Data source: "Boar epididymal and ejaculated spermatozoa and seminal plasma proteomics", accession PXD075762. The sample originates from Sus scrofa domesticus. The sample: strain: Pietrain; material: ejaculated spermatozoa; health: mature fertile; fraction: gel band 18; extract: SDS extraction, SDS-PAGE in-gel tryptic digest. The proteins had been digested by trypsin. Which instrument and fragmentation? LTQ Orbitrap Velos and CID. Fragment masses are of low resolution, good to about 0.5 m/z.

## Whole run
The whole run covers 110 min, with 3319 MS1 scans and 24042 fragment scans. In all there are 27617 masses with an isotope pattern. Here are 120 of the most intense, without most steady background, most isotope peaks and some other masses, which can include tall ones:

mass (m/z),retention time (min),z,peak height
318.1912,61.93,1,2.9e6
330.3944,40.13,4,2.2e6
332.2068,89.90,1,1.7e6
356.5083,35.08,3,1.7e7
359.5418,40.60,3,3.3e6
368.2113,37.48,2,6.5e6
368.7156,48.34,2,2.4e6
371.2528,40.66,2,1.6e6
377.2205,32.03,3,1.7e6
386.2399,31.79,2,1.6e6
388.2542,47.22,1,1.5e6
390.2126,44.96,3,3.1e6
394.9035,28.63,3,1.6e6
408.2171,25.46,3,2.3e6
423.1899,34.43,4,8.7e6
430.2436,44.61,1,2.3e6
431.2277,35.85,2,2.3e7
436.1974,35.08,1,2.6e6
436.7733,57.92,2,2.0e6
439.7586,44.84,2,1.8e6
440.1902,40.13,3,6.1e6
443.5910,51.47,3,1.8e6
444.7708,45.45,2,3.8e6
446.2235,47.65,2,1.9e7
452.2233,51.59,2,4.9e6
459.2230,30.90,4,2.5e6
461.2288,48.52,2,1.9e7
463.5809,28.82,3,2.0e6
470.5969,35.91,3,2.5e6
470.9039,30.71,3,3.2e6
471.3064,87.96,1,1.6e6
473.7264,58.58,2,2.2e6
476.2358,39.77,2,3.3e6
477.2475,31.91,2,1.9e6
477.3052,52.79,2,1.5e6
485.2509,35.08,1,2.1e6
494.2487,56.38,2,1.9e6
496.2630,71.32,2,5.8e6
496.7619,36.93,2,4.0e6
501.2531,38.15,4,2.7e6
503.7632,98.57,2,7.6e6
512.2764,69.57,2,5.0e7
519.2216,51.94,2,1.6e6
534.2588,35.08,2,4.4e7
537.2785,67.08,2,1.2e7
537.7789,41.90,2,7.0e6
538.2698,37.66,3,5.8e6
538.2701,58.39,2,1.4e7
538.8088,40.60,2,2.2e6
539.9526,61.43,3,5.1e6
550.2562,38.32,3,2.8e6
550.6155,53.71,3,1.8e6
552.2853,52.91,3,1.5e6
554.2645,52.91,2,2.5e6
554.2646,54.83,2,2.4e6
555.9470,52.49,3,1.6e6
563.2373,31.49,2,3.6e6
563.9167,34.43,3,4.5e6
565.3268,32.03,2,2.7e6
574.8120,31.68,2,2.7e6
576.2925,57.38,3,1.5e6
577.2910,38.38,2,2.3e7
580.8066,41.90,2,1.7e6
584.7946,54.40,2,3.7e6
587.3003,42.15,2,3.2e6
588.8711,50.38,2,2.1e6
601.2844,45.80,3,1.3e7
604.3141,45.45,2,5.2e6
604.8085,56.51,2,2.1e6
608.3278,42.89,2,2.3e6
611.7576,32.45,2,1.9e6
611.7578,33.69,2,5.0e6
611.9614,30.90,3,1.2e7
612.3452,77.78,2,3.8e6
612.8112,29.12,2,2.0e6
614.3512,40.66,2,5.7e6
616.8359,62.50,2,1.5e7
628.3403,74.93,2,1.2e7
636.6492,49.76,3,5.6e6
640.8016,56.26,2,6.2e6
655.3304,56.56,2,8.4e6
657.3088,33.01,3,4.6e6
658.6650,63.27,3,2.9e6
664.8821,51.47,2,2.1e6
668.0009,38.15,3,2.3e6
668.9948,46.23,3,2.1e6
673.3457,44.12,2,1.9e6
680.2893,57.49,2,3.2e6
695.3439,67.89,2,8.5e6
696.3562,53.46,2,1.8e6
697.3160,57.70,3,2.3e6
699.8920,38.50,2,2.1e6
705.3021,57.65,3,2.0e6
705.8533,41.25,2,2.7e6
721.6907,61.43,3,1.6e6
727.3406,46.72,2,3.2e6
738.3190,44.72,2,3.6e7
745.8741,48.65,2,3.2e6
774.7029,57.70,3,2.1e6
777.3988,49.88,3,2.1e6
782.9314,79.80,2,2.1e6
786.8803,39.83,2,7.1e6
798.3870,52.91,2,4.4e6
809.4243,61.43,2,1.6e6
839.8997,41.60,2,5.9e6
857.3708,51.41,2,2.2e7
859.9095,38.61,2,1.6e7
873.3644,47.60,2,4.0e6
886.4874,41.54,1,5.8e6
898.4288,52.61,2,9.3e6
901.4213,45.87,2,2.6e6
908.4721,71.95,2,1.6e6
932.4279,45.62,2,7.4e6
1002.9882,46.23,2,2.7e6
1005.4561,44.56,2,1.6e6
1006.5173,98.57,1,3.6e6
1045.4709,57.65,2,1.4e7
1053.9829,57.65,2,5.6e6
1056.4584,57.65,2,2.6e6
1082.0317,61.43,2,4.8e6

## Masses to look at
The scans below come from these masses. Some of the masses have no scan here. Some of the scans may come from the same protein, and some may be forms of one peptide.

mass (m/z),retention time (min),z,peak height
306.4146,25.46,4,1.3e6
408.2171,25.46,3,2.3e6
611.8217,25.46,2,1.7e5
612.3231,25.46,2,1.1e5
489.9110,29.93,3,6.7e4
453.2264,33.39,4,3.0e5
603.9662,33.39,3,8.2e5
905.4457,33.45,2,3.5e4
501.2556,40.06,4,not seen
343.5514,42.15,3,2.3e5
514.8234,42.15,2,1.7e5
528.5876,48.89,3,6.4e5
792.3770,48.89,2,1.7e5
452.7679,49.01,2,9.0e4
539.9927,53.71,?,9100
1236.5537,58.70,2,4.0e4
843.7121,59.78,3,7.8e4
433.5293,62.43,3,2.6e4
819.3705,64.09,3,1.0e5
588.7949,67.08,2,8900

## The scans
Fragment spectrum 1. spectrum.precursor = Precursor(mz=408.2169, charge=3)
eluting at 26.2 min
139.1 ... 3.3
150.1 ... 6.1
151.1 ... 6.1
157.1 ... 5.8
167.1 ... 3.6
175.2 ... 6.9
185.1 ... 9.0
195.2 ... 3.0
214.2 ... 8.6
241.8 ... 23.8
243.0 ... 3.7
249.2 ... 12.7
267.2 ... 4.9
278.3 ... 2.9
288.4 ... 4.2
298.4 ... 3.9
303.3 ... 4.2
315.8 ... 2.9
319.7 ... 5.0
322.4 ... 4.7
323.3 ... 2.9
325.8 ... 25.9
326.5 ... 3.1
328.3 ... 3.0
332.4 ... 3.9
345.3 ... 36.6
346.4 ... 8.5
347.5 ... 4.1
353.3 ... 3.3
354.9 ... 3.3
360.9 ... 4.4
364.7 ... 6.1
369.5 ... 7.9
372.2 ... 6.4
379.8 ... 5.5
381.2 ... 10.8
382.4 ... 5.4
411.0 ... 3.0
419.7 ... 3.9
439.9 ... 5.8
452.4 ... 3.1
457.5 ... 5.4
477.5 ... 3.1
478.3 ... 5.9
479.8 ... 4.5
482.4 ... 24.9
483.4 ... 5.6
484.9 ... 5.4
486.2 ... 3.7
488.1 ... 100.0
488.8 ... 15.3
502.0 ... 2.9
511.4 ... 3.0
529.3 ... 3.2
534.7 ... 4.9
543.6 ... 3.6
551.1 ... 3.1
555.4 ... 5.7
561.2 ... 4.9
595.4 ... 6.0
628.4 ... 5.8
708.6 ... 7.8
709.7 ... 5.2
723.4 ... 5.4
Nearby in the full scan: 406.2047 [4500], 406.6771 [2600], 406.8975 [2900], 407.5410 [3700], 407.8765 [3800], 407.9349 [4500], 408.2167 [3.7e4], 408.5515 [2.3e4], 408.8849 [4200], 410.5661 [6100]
Matches:
* TM(+15.99)HELIHGLR	near certain, 99%
Ions assigned: y1+ 175.2 | y4++ 241.8 | b2+ 249.2 | y8+++ 325.8 | y3+ 345.3 | y4+ 482.4 | y4+ iso1 483.4 | y8++ 488.1 | y5+ 595.4 | b5+ 628.4 | y6+ 708.6

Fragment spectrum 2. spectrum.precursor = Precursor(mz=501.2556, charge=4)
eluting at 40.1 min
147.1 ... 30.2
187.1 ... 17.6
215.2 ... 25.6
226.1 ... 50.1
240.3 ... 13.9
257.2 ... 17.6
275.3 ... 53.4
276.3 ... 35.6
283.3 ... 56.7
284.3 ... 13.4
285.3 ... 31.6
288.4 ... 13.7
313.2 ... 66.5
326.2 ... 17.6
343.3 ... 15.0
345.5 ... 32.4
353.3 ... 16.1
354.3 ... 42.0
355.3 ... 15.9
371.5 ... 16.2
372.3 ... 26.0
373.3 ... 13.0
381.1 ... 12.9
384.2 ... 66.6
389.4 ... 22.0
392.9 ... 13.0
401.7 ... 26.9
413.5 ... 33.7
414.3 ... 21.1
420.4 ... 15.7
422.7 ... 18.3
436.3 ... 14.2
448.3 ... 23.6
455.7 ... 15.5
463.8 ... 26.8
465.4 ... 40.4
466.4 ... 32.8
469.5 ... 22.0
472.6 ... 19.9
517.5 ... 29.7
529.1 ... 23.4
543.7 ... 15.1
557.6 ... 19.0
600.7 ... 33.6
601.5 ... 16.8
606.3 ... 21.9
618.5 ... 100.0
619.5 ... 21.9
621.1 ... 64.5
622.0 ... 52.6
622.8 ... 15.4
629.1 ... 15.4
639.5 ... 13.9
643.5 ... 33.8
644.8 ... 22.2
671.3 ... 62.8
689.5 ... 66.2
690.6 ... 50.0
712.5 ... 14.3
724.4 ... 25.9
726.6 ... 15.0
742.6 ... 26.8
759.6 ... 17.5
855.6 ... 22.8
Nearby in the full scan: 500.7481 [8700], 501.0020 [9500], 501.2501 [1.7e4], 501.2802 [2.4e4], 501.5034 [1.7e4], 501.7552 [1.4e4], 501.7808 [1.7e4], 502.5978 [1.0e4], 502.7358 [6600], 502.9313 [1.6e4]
Matches: unknown

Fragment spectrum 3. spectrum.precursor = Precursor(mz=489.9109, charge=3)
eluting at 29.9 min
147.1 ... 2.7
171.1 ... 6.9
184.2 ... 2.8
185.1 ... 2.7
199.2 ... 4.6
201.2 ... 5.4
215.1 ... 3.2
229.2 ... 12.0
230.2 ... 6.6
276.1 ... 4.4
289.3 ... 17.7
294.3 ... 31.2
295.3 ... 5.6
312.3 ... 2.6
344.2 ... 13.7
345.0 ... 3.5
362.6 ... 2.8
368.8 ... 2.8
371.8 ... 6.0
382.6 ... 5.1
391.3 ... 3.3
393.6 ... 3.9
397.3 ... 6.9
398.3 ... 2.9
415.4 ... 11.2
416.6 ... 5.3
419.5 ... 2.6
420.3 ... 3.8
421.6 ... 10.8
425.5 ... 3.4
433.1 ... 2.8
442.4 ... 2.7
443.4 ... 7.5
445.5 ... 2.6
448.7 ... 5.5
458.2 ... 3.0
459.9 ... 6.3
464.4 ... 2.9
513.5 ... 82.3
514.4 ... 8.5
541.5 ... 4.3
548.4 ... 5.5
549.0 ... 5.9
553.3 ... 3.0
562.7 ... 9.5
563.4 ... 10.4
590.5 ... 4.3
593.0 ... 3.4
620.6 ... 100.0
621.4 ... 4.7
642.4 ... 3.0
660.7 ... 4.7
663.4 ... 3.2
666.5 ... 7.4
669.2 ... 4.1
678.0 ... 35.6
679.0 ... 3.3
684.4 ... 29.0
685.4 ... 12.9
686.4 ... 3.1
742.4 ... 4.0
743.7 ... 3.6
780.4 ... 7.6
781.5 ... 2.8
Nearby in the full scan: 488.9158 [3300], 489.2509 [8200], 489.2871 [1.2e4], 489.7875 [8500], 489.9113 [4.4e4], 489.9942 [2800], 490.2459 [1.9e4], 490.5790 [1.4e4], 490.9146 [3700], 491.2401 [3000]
Matches:
* IDDVAIVGHSD(+57.02)NR	toss-up, 45%
* IDDVAIVGH(+57.02)SDNR	long shot, 25%
These differ only in where the modification sits.
Ions assigned for the leading candidate: a2+ 201.2 | b2+ 229.2 | y2+ 289.3 | b3+ 344.2 | y6++ 371.8 | a4+ 415.4 | y7++ 421.6 | y9++ 513.5 | y4+ 548.4 | y10++ 562.7 | y11++ 620.6 | y12++ 678.0 | y5+ 685.4 | y5+ iso1 686.4 | y6+ 742.4

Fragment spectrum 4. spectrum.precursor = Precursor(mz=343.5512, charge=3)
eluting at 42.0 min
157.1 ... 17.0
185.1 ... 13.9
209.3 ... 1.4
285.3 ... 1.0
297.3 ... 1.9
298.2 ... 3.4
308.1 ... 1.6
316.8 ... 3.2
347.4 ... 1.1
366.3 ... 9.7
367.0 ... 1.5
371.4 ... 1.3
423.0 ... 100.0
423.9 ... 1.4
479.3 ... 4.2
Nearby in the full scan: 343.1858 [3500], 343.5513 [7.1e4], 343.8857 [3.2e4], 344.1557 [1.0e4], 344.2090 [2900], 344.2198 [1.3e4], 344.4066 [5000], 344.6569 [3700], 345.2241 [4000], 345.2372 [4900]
Matches:
* ALLVLMGRR	near certain, 99%
Ions assigned: a2+ or y1-H2O+ 157.1 | b2+ 185.1 | b3+ 298.2 | y5++ 316.8 | y6++ 366.3 | y7++ 423.0 | y8++ 479.3

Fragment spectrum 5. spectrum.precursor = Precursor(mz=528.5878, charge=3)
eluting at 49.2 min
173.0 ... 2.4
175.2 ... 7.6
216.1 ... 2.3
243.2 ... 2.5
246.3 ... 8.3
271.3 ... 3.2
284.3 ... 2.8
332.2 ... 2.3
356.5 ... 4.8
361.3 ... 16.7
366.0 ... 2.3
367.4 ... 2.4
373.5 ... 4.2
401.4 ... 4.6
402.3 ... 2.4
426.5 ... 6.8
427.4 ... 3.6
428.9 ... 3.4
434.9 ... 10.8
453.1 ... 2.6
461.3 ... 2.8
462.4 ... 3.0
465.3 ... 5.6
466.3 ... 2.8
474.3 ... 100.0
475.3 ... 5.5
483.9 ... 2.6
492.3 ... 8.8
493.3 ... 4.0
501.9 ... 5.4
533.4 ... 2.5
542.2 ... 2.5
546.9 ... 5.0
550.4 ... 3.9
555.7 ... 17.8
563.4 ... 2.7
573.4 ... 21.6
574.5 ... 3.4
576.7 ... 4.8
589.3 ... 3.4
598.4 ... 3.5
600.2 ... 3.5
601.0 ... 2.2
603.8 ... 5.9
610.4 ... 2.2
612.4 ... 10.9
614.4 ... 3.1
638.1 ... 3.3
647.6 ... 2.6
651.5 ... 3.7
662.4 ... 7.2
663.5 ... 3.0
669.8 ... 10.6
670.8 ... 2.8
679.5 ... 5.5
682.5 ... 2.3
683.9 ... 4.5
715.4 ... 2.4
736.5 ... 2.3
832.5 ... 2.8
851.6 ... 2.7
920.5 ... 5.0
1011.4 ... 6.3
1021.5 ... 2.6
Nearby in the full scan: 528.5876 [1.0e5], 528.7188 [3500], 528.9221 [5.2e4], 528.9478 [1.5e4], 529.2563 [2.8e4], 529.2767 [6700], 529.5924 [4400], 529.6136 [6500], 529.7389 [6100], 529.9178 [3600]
Matches:
* DHLLAEGDC(+57.02)VLDAR	near certain, 99%
Ions assigned: y1+ 175.2 | y2+ 246.3 | y3+ 361.3 | y4+ 474.3 | y4+ iso1 475.3 | b5+ 550.4 | b10++ 555.7 | y5+ 573.4 | y5+ iso1 574.5 | b11++ 612.4 | b12++ 669.8 | b6+ 679.5 | b7+ 736.5 | b8+ 851.6

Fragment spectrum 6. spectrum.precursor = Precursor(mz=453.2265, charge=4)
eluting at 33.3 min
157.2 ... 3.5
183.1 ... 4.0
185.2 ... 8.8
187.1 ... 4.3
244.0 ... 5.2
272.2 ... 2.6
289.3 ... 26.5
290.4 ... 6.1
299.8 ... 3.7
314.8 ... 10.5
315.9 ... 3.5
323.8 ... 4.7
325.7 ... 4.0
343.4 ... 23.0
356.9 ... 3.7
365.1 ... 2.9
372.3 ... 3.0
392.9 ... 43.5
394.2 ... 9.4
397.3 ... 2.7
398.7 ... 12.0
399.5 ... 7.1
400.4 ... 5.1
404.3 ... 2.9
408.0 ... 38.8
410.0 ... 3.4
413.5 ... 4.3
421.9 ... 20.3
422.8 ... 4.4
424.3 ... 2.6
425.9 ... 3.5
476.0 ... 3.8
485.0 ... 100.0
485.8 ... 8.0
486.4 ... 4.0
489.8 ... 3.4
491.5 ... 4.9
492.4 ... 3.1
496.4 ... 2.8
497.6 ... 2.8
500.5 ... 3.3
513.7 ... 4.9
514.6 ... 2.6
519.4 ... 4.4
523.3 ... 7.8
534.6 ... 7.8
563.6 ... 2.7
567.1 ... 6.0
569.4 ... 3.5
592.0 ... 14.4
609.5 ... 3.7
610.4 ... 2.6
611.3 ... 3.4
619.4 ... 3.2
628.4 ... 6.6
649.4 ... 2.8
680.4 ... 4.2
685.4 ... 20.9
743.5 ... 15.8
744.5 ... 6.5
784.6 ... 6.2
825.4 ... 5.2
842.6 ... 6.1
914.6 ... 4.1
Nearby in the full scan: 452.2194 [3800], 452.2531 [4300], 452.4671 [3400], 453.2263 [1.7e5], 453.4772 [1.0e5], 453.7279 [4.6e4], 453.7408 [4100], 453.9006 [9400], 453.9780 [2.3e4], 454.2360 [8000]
Matches:
* DQRIDDVAIVGHSDNR	near certain, 99%
Ions assigned: y1-H2O+ 157.2 | y2+ 289.3 | b5++ or y5++ 314.8 | y6++ 343.4 | y7++ 392.9 | y3+ 404.3 | b7++ 421.9 | y9++ 485.0 | y4+ 491.5 | b4-NH3+ 496.4 | b11++ or y11++ 592.0 | y12++ 649.4 | y6+ 685.4 | b6+ 743.5 | b6+ iso1 744.5 | b7+ 842.6

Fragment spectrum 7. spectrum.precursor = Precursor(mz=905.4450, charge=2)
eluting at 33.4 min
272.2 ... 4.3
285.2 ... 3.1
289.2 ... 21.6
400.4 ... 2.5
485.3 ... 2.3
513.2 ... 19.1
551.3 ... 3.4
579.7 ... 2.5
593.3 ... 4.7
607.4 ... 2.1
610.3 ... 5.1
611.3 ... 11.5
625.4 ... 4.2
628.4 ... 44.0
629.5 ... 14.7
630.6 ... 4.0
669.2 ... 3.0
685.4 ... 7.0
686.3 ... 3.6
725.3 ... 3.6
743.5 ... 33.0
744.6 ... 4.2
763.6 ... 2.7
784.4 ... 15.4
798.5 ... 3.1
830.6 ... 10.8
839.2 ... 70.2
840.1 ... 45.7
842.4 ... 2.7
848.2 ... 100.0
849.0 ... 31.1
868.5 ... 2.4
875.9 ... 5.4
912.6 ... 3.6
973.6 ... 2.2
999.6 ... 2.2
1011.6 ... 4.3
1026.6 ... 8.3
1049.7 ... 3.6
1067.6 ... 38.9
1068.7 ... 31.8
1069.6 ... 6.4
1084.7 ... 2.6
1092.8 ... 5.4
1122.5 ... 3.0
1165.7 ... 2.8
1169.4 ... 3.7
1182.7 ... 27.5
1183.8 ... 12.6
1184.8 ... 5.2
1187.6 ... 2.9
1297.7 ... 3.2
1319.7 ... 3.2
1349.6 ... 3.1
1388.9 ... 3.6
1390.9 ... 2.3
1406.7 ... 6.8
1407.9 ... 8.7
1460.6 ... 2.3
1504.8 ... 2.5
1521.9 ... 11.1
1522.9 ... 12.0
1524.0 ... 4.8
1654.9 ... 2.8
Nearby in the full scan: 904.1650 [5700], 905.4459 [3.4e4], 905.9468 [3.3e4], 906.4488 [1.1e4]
Same neutral mass as scan 6, at another charge and at about the same time. The peaks in common include scan 6's b6+, b7+, y2+ and y6+.
Matches:
* DQRIDDVAIVGHSDNR	near certain, 99%
Ions assigned: y2-NH3+ 272.2 | y2+ 289.2 | b3+ 400.4 | a4+ 485.3 | b4+ 513.2 | b5-NH3+ or y5-NH3+ 611.3 | y5+ or b5+ 628.4 | y6+ 685.4 | y6+ iso1 686.3 | b6-H2O+ 725.3 | b6+ 743.5 | b6+ iso1 744.6 | y7+ 784.4 | y15-H2O++ 839.2 | b7+ 842.4 | y15++ 848.2 | b9+ 1026.6 | y10-H2O+ 1049.7 | y10+ 1067.6 | y10+ iso1 1068.7 | b11+ or y11+ 1182.7 | y12+ 1297.7 | b12+ 1319.7 | b13-H2O+ 1388.9 | b13+ 1406.7 | b14-NH3+ 1504.8 | b14+ 1521.9 | b14+ iso1 1522.9

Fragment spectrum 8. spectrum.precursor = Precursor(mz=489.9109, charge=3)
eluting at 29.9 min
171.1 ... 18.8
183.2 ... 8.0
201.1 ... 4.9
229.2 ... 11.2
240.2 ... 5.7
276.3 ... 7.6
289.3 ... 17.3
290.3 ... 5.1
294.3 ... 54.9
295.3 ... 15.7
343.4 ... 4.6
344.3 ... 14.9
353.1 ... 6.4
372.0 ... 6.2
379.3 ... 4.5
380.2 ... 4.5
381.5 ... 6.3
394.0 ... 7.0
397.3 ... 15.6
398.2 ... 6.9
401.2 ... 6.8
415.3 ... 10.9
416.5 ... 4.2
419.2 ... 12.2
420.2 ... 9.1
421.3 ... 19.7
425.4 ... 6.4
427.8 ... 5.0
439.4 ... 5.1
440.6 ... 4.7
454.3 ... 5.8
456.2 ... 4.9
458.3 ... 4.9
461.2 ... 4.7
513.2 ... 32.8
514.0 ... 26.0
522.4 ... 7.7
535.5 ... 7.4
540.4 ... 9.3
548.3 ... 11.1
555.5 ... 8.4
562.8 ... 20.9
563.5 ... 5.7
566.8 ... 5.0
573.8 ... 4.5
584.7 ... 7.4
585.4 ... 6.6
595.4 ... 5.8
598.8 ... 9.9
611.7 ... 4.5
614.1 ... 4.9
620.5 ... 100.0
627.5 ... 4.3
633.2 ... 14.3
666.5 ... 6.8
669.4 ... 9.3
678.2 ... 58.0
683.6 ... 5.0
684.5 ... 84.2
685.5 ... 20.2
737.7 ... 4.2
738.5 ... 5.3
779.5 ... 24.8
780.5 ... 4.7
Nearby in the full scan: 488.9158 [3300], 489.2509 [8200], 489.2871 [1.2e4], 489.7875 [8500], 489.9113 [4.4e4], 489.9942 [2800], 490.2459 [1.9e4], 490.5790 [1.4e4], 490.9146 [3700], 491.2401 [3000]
Matches:
* IDDVAIVGHSD(+57.02)NR	likely, 65%
* IDDVAIVGH(+57.02)SDNR	long shot, 5%
These differ only in where the modification sits.
Ions assigned for the leading candidate: b2+ 229.2 | y2+ 289.3 | b3+ 344.3 | a4+ 415.3 | y7++ 421.3 | y9++ 513.2 | y4+ 548.3 | y10++ 562.8 | y11++ 620.5 | b6+ 627.5 | y12++ 678.2

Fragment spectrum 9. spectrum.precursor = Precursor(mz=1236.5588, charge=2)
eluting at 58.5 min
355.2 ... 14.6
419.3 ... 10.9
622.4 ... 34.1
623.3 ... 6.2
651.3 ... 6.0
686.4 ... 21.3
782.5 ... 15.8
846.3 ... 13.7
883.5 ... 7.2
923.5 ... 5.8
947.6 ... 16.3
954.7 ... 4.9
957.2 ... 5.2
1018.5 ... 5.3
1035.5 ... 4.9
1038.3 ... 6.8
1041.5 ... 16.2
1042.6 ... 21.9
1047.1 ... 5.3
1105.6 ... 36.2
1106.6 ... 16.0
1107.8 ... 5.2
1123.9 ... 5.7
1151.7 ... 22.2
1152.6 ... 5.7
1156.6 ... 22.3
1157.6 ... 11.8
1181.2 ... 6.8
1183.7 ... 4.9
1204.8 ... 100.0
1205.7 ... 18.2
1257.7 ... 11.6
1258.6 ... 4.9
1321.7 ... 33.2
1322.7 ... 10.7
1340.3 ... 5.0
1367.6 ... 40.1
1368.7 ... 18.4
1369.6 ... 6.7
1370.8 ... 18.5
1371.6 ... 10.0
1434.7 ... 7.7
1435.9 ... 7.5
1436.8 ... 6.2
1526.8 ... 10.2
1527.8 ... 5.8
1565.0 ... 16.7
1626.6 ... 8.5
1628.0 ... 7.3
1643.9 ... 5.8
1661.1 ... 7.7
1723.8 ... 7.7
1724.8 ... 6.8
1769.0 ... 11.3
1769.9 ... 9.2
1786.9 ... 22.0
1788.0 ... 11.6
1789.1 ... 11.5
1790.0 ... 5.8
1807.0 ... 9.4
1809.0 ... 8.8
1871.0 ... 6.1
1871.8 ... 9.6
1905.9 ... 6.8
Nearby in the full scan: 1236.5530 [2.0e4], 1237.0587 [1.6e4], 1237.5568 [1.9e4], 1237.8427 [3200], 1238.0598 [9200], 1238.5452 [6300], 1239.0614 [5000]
Matches:
* VKDC(+57.02)VFC(+57.02)ELTDSATC(+57.02)PGIPM(+15.99)R	toss-up, 50%
* VKDC(+57.02)VFC(+57.02)ELTDSATC(+57.02)P(+15.99)GIPMR	toss-up, 45%
* VKDC(+57.02)VFC(+57.02)ELTDSATC(+57.02)PGIP(+15.99)MR	long shot, 5%
These differ only in where the modification sits.
Ions assigned for the leading candidate: y3+ 419.3 | y6+ 686.4 | y14++ 782.5 | y7+ 846.3 | y8+ 947.6 | y9+ 1018.5 | b8+ 1038.3 | y10+ 1105.6 | y10+ iso1 1106.6 | b9+ 1151.7 | b9+ iso1 1152.6 | y12+ 1321.7 | y12+ iso1 1322.7 | b11+ 1367.6 | b11+ iso1 1368.7 | y13+ 1434.7 | b14+ 1626.6 | y15+ 1723.8 | y15+ iso1 1724.8 | b15-H2O+ 1769.0 | b15-H2O+ iso1 1769.9 | b15+ 1786.9 | b15+ iso1 1788.0 | y16+ 1871.0

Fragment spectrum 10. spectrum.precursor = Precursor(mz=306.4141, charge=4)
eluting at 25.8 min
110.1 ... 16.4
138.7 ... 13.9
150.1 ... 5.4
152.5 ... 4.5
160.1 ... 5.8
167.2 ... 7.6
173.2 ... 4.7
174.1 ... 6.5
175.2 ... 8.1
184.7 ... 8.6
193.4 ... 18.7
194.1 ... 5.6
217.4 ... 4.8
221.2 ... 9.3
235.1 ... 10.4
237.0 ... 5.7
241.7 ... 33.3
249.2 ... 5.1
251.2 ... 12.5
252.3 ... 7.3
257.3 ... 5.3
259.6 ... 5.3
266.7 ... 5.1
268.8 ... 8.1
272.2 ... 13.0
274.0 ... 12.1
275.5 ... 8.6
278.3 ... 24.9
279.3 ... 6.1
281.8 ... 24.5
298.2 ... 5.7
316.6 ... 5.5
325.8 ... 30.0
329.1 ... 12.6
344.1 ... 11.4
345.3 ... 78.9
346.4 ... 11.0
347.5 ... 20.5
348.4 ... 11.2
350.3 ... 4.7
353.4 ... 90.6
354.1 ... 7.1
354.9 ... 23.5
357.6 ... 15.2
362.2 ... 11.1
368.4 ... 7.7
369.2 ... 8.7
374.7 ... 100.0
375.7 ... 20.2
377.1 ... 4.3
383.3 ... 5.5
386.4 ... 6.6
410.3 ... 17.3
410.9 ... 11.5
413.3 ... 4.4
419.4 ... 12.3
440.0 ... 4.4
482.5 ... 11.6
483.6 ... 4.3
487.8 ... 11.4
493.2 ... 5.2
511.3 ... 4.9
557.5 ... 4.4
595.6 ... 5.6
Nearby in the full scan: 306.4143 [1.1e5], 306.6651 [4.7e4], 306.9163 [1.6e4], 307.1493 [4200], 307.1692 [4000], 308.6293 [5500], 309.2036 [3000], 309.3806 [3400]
Same neutral mass as scan 1, at another charge and at about the same time. Shared peaks include that scan's b2+, y1+, y3+, y4+, y4++ and y8++.
Matches:
* TM(+15.99)HELIHGLR	near certain, 98%
Ions assigned: immonium H 110.1 | y1+ 175.2 | a2+ 221.2 | y4++ 241.7 | b2+ 249.2 | y5++ 298.2 | y3+ 345.3 | y6++ 354.9 | y9+++ 374.7 | y7++ 419.4 | y4+ 482.5 | y4+ iso1 483.6 | y8++ 487.8

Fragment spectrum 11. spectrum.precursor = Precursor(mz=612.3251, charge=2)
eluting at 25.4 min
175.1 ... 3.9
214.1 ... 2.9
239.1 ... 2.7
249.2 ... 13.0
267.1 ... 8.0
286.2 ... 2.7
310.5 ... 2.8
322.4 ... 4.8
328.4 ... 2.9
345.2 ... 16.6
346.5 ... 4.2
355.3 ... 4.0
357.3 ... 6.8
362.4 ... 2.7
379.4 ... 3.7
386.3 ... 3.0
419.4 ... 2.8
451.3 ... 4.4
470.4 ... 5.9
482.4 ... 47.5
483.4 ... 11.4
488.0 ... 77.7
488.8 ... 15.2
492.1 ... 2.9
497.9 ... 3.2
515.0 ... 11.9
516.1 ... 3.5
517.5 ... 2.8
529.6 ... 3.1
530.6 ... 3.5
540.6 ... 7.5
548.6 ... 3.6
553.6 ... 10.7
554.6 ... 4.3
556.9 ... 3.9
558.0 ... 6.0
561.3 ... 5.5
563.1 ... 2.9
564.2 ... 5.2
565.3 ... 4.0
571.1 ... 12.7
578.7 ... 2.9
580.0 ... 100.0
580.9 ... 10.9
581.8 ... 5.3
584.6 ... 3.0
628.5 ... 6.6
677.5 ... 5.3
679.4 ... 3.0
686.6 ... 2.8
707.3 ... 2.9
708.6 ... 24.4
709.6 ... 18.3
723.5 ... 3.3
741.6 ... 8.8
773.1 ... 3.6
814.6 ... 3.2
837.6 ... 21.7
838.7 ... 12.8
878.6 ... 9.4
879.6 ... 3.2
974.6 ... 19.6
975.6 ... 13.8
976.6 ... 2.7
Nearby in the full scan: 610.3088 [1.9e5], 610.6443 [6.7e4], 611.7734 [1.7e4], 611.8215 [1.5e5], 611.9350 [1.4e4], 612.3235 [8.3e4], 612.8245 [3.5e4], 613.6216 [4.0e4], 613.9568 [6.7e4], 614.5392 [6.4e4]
Matches:
* TM(+15.99)HELIHGLR with an M+1 precursor	near certain, 99%
Ions assigned: y1+ 175.1 | b2+ 249.2 | y3+ 345.2 | b3+ 386.3 | y4+ 482.4 | y4+ iso1 483.4 | y8++ 488.0 | b4+ 515.0 | b4+ iso1 516.1 | b5+ 628.5 | y6+ 708.6 | b6-H2O+ 723.5 | b6+ 741.6 | y7+ 837.6 | y7+ iso1 838.7 | b7+ 878.6 | b7+ iso1 879.6 | y8+ 974.6 | y8+ iso1 975.6

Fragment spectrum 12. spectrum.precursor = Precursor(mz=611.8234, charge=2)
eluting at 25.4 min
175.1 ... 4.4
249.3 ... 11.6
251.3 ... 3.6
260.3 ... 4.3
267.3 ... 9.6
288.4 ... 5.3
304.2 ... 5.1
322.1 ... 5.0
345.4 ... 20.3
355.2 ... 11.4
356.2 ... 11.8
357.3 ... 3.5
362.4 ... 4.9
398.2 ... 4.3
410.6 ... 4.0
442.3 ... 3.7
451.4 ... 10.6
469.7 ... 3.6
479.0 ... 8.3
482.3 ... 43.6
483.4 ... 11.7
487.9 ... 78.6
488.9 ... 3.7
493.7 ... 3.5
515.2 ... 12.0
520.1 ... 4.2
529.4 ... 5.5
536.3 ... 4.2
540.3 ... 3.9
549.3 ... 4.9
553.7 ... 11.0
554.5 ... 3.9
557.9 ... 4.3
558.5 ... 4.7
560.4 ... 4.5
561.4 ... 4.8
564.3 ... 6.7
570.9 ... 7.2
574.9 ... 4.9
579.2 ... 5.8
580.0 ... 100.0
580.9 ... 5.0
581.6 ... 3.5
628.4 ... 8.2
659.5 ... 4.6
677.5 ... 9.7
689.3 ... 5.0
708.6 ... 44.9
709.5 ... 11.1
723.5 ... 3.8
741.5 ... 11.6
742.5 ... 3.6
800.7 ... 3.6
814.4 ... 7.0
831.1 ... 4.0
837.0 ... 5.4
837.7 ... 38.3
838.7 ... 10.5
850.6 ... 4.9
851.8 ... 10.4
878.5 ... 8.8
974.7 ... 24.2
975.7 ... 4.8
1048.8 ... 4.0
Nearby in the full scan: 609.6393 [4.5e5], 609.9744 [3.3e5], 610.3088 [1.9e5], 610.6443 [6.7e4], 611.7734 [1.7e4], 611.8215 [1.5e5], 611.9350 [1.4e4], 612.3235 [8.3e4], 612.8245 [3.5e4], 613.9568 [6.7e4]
Same neutral mass as scan 1, at another charge. Recurring here: that scan's b2+, b5+, y1+, y3+, y4+, y6+ and y8++.
Matches:
* TM(+15.99)HELIHGLR	near certain, 99%
Ions assigned: y1+ 175.1 | b2+ 249.3 | y2+ 288.4 | y3+ 345.4 | y6++ 355.2 | y8-H2O++ 479.0 | y4+ 482.3 | y4+ iso1 483.4 | y8++ 487.9 | b4+ 515.2 | y9++ 561.4 | b5+ 628.4 | y6+ 708.6 | y6+ iso1 709.5 | b6-H2O+ 723.5 | b6+ 741.5 | b6+ iso1 742.5 | y7+ 837.7 | y7+ iso1 838.7 | b7+ 878.5 | y8+ 974.7 | y8+ iso1 975.7

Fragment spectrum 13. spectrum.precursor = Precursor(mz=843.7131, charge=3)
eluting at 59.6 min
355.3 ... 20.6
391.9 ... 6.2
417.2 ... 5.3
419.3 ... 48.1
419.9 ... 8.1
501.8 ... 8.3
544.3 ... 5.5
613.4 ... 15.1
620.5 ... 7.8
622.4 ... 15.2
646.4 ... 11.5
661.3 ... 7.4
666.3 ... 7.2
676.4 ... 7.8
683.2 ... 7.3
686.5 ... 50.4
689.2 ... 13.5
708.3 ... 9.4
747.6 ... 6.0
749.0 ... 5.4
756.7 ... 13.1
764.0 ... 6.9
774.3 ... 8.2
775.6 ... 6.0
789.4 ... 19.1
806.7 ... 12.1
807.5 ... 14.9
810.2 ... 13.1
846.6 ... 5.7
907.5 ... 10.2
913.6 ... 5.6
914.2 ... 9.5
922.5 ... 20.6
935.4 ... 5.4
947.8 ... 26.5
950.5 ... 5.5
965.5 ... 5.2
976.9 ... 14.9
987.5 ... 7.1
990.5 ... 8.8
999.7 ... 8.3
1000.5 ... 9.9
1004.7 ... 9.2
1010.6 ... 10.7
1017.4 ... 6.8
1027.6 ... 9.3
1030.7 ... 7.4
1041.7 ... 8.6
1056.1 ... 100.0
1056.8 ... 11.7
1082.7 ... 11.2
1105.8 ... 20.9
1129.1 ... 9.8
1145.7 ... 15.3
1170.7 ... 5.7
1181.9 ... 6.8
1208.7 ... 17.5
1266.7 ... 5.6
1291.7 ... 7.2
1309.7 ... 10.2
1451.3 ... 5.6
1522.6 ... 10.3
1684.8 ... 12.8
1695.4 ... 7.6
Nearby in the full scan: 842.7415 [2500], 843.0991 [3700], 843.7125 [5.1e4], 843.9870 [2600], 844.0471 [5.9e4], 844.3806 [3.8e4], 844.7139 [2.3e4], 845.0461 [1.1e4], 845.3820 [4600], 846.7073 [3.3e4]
Matches:
* GVKDC(+57.02)VFC(+57.02)ELTDSATC(+57.02)PGIPM(+15.99)R	likely, 80%
* GVKDC(+57.02)VFC(+57.02)ELTDSATC(+57.02)PGIP(+15.99)MR	long shot, 5%
These differ only in where the modification sits.
Ions assigned for the leading candidate: y3+ 419.3 | b11-H2O++ 646.4 | y12++ 661.3 | y6+ 686.5 | b13-H2O++ 747.6 | b13++ 756.7 | b7-NH3+ 789.4 | b7+ 806.7 | y7+ 846.6 | b16-H2O++ 913.6 | b16++ 922.5 | y8+ 947.8 | b18-H2O++ 990.5 | b18++ 999.7 | y9-H2O+ 1000.5 | b19++ 1056.1 | y10+ 1105.8 | b10+ 1208.7 | b11-H2O+ 1291.7 | b11+ 1309.7

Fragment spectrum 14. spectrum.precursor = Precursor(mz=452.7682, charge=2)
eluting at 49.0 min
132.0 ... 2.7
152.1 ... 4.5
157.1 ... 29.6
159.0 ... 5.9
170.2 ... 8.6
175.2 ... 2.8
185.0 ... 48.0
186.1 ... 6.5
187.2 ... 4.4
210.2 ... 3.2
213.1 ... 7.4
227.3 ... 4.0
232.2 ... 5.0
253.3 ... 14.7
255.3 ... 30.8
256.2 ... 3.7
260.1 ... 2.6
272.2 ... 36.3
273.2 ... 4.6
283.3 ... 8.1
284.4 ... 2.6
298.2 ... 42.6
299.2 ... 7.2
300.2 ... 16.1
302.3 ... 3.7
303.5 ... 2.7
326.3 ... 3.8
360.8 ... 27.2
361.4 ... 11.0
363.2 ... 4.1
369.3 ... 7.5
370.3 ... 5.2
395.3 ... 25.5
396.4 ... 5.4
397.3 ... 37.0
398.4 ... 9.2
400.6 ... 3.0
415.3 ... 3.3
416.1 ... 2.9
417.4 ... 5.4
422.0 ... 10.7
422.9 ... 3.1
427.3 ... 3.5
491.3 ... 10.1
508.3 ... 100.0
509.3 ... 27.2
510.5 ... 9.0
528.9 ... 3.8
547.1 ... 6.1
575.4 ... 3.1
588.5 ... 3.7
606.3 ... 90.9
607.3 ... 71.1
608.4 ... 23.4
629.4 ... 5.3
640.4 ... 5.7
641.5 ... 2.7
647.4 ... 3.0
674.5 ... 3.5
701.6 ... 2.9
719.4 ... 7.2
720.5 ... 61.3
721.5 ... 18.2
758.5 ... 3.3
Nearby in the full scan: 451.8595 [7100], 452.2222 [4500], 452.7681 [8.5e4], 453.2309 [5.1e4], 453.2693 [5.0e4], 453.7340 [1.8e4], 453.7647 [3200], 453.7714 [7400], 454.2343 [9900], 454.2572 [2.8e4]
Relative to scan 4, the neutral mass is about 124.11 Da lighter. The peaks in common include that scan's b2+ and b3+. Moved by the same mass, divided by the ion's charge: that scan's y7++ to 360.8 (y6++ here).
Matches:
* ALLVLM(+31.99)GR	very likely, 90%
Ions assigned: a2+ or y1-H2O+ 157.1 | y1+ 175.2 | b2+ 185.0 | y2+ 232.2 | b3+ 298.2 | y6++ 360.8 | y3+ 395.3 | y3+ iso1 396.4 | b4+ 397.3 | b4+ iso1 398.4 | y4-NH3+ 491.3 | y4+ 508.3 | y4+ iso1 509.3 | y5+ 607.3 | y5+ iso1 608.4 | y6+ 720.5 | y6+ iso1 721.5

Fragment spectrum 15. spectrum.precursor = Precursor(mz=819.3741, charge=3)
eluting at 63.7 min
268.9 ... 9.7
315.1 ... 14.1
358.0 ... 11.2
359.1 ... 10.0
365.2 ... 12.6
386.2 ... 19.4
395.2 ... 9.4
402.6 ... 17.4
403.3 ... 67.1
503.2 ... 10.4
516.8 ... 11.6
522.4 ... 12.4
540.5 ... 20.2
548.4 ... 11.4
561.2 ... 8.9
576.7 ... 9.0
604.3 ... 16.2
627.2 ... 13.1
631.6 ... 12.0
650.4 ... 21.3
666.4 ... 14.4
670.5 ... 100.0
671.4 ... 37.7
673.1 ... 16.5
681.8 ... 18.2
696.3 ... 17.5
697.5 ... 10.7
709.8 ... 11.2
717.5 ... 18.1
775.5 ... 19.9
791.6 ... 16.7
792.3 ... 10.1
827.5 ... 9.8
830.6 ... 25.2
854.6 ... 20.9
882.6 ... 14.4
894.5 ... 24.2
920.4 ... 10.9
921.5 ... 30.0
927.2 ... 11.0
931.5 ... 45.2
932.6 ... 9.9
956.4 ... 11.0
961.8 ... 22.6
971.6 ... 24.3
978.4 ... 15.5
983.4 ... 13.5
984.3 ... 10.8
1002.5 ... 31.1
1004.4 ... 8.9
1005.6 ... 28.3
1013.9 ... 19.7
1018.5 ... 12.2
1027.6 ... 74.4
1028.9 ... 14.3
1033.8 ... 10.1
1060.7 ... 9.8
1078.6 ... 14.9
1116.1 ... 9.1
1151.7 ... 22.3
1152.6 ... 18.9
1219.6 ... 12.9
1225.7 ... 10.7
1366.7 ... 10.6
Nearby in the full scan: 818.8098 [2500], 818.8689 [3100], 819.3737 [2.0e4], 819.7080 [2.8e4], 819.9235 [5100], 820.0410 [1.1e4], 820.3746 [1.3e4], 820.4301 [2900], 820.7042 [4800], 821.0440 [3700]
Matches:
* VKDC(+57.02)VFC(+57.02)ELTDSATC(+57.02)PGIPMR	near certain, 99%
Ions assigned: y3+ 403.3 | y6+ 670.5 | y6+ iso1 671.4 | y13++ 709.8 | y7+ 830.6 | y15++ 854.6 | y8+ 931.5 | y8+ iso1 932.6 | y9+ 1002.5 | b18-H2O++ 1018.5 | b18++ 1027.6 | b9+ 1151.7 | b9+ iso1 1152.6

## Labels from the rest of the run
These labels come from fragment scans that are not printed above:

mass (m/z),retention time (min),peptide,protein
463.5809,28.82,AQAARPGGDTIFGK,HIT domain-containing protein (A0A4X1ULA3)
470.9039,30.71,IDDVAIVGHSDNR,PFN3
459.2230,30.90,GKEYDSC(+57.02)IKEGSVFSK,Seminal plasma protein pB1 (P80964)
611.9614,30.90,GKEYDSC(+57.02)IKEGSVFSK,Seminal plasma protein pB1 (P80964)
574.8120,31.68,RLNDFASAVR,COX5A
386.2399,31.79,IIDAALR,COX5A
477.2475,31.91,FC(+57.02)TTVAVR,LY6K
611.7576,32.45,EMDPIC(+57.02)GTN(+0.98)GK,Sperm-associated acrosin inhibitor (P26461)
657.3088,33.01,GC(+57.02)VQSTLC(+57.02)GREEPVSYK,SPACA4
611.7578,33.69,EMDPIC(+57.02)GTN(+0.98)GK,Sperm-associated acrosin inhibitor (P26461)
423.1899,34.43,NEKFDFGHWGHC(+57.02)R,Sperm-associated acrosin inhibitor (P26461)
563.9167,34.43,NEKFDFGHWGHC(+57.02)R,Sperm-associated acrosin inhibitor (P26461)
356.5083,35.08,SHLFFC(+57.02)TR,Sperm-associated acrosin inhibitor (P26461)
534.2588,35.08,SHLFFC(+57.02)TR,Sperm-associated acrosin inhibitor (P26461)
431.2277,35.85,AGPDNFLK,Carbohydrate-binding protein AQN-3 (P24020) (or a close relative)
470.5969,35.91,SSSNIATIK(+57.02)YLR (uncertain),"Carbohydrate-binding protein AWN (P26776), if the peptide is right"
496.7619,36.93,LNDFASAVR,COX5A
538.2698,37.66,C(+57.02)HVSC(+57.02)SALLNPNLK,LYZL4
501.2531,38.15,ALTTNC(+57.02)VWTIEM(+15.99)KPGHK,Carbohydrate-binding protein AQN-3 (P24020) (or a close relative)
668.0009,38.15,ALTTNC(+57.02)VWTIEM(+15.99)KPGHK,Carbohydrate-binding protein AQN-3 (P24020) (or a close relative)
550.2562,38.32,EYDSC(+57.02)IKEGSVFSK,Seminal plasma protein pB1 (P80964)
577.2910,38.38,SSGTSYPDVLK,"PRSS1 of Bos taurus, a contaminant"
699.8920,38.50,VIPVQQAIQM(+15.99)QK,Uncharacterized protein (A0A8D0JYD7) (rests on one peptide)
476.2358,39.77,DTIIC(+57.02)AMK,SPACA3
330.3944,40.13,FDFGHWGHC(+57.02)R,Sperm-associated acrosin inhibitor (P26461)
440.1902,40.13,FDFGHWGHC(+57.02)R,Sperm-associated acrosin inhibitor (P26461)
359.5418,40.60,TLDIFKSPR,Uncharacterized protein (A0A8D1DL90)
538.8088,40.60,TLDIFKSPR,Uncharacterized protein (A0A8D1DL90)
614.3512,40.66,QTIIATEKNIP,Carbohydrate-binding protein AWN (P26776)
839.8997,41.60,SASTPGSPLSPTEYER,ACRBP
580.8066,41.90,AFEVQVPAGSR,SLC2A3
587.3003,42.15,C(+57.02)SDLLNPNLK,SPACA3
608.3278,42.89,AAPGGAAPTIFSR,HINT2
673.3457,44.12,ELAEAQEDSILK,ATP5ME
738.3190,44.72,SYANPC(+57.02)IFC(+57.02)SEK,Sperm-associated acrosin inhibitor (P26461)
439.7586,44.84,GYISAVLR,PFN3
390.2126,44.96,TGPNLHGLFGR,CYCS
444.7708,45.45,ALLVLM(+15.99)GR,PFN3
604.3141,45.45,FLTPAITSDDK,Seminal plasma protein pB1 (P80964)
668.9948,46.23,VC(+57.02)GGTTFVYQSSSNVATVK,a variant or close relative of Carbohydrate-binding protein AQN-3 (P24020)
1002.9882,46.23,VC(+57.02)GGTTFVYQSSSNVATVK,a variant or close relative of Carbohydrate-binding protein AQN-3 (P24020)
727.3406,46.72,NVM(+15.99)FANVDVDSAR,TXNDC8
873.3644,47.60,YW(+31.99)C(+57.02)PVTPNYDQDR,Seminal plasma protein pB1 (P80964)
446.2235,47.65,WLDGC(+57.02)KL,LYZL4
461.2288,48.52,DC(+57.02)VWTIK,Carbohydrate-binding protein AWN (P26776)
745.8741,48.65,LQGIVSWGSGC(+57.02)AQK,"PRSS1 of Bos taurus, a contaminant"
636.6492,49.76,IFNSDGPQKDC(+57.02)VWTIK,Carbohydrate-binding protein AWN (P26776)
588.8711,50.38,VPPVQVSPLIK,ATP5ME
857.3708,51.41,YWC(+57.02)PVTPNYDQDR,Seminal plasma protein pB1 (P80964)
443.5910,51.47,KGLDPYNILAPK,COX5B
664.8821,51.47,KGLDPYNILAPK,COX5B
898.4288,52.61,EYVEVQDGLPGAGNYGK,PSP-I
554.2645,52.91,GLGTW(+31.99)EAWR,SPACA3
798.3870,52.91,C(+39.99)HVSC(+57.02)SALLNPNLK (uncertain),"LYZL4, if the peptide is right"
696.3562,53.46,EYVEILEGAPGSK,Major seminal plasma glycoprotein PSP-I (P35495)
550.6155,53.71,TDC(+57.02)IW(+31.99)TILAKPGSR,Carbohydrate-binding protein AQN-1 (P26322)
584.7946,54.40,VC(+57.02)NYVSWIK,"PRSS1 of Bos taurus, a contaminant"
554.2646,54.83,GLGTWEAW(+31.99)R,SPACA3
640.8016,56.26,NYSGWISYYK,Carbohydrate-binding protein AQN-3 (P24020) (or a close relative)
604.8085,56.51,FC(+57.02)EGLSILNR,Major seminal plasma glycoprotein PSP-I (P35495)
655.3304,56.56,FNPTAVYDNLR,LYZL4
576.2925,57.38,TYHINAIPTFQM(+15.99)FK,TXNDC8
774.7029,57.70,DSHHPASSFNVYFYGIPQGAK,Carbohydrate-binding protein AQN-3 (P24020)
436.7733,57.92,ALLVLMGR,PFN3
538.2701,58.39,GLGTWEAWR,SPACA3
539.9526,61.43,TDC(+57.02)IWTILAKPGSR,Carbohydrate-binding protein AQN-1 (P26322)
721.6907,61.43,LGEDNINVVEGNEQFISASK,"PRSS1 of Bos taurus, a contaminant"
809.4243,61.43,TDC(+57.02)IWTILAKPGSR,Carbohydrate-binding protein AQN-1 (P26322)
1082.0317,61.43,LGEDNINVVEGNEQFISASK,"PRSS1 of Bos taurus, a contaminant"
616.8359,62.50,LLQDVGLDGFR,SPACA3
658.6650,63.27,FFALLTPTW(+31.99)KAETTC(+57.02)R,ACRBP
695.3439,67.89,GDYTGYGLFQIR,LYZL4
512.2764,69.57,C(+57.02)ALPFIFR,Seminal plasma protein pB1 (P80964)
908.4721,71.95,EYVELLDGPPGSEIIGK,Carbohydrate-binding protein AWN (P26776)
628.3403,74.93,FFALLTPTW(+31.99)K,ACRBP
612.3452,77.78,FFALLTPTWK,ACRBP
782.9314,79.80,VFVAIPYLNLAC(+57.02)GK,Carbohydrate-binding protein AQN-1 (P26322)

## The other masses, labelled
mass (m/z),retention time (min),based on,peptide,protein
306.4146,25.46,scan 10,TM(+15.99)HELIHGLR,PFN3
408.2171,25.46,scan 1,TM(+15.99)HELIHGLR,PFN3
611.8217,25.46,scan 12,TM(+15.99)HELIHGLR,PFN3
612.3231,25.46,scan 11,TM(+15.99)HELIHGLR with an M+1 precursor,PFN3
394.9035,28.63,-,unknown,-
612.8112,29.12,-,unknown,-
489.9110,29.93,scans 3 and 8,IDDVAIVGHSD(+57.02)NR (uncertain),"PFN3, if the peptide is right"
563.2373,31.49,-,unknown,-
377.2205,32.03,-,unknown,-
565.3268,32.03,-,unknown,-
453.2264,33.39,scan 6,DQRIDDVAIVGHSDNR,PFN3
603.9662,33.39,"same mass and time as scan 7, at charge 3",DQRIDDVAIVGHSDNR,PFN3
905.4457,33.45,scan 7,DQRIDDVAIVGHSDNR,PFN3
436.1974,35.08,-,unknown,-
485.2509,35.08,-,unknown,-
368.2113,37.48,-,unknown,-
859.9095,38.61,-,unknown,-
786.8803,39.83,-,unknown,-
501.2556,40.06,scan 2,unknown,-
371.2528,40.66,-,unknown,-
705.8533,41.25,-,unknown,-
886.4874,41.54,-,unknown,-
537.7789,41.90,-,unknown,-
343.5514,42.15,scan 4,ALLVLMGRR,PFN3
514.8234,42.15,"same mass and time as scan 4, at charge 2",ALLVLMGRR,PFN3
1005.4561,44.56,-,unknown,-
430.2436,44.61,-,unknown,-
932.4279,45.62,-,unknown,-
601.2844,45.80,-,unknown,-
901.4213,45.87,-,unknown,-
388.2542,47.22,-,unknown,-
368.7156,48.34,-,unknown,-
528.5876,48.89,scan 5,DHLLAEGDC(+57.02)VLDAR,PFN3
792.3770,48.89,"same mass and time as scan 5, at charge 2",DHLLAEGDC(+57.02)VLDAR,PFN3
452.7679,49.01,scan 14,ALLVLM(+31.99)GR,PFN3
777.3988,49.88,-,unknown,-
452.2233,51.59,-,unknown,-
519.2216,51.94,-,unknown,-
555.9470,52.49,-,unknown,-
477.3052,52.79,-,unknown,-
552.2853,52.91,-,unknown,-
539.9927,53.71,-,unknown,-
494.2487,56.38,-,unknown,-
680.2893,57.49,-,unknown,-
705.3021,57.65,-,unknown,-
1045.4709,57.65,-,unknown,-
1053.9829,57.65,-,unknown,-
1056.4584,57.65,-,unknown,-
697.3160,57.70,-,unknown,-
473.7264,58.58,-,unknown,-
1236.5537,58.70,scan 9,VKDC(+57.02)VFC(+57.02)ELTDSATC(+57.02)PGIPM(+15.99)R (site uncertain),SPACA4
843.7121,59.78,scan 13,GVKDC(+57.02)VFC(+57.02)ELTDSATC(+57.02)PGIPM(+15.99)R (site uncertain),SPACA4
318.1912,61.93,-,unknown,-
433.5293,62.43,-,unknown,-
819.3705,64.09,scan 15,VKDC(+57.02)VFC(+57.02)ELTDSATC(+57.02)PGIPMR,SPACA4
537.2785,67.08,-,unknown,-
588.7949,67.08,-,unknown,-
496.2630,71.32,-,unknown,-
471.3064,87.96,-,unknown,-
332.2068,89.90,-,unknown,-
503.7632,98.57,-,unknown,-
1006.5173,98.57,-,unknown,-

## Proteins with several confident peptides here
- Scans 1, 4, 5, 6, 7, 10, 11, 12 and 14: 5 peptides of Profilin (PFN3, K4IWU4). These scans cover residues 14-29, 76-89, 106-114 and 124-133 of its 137 residues. Scans 3 and 8 may belong here too.
- Scans 9, 13 and 15: 2 peptides of Sperm acrosome associated 4 (SPACA4, D5K890). These scans cover residues 19-40 of its 126 residues.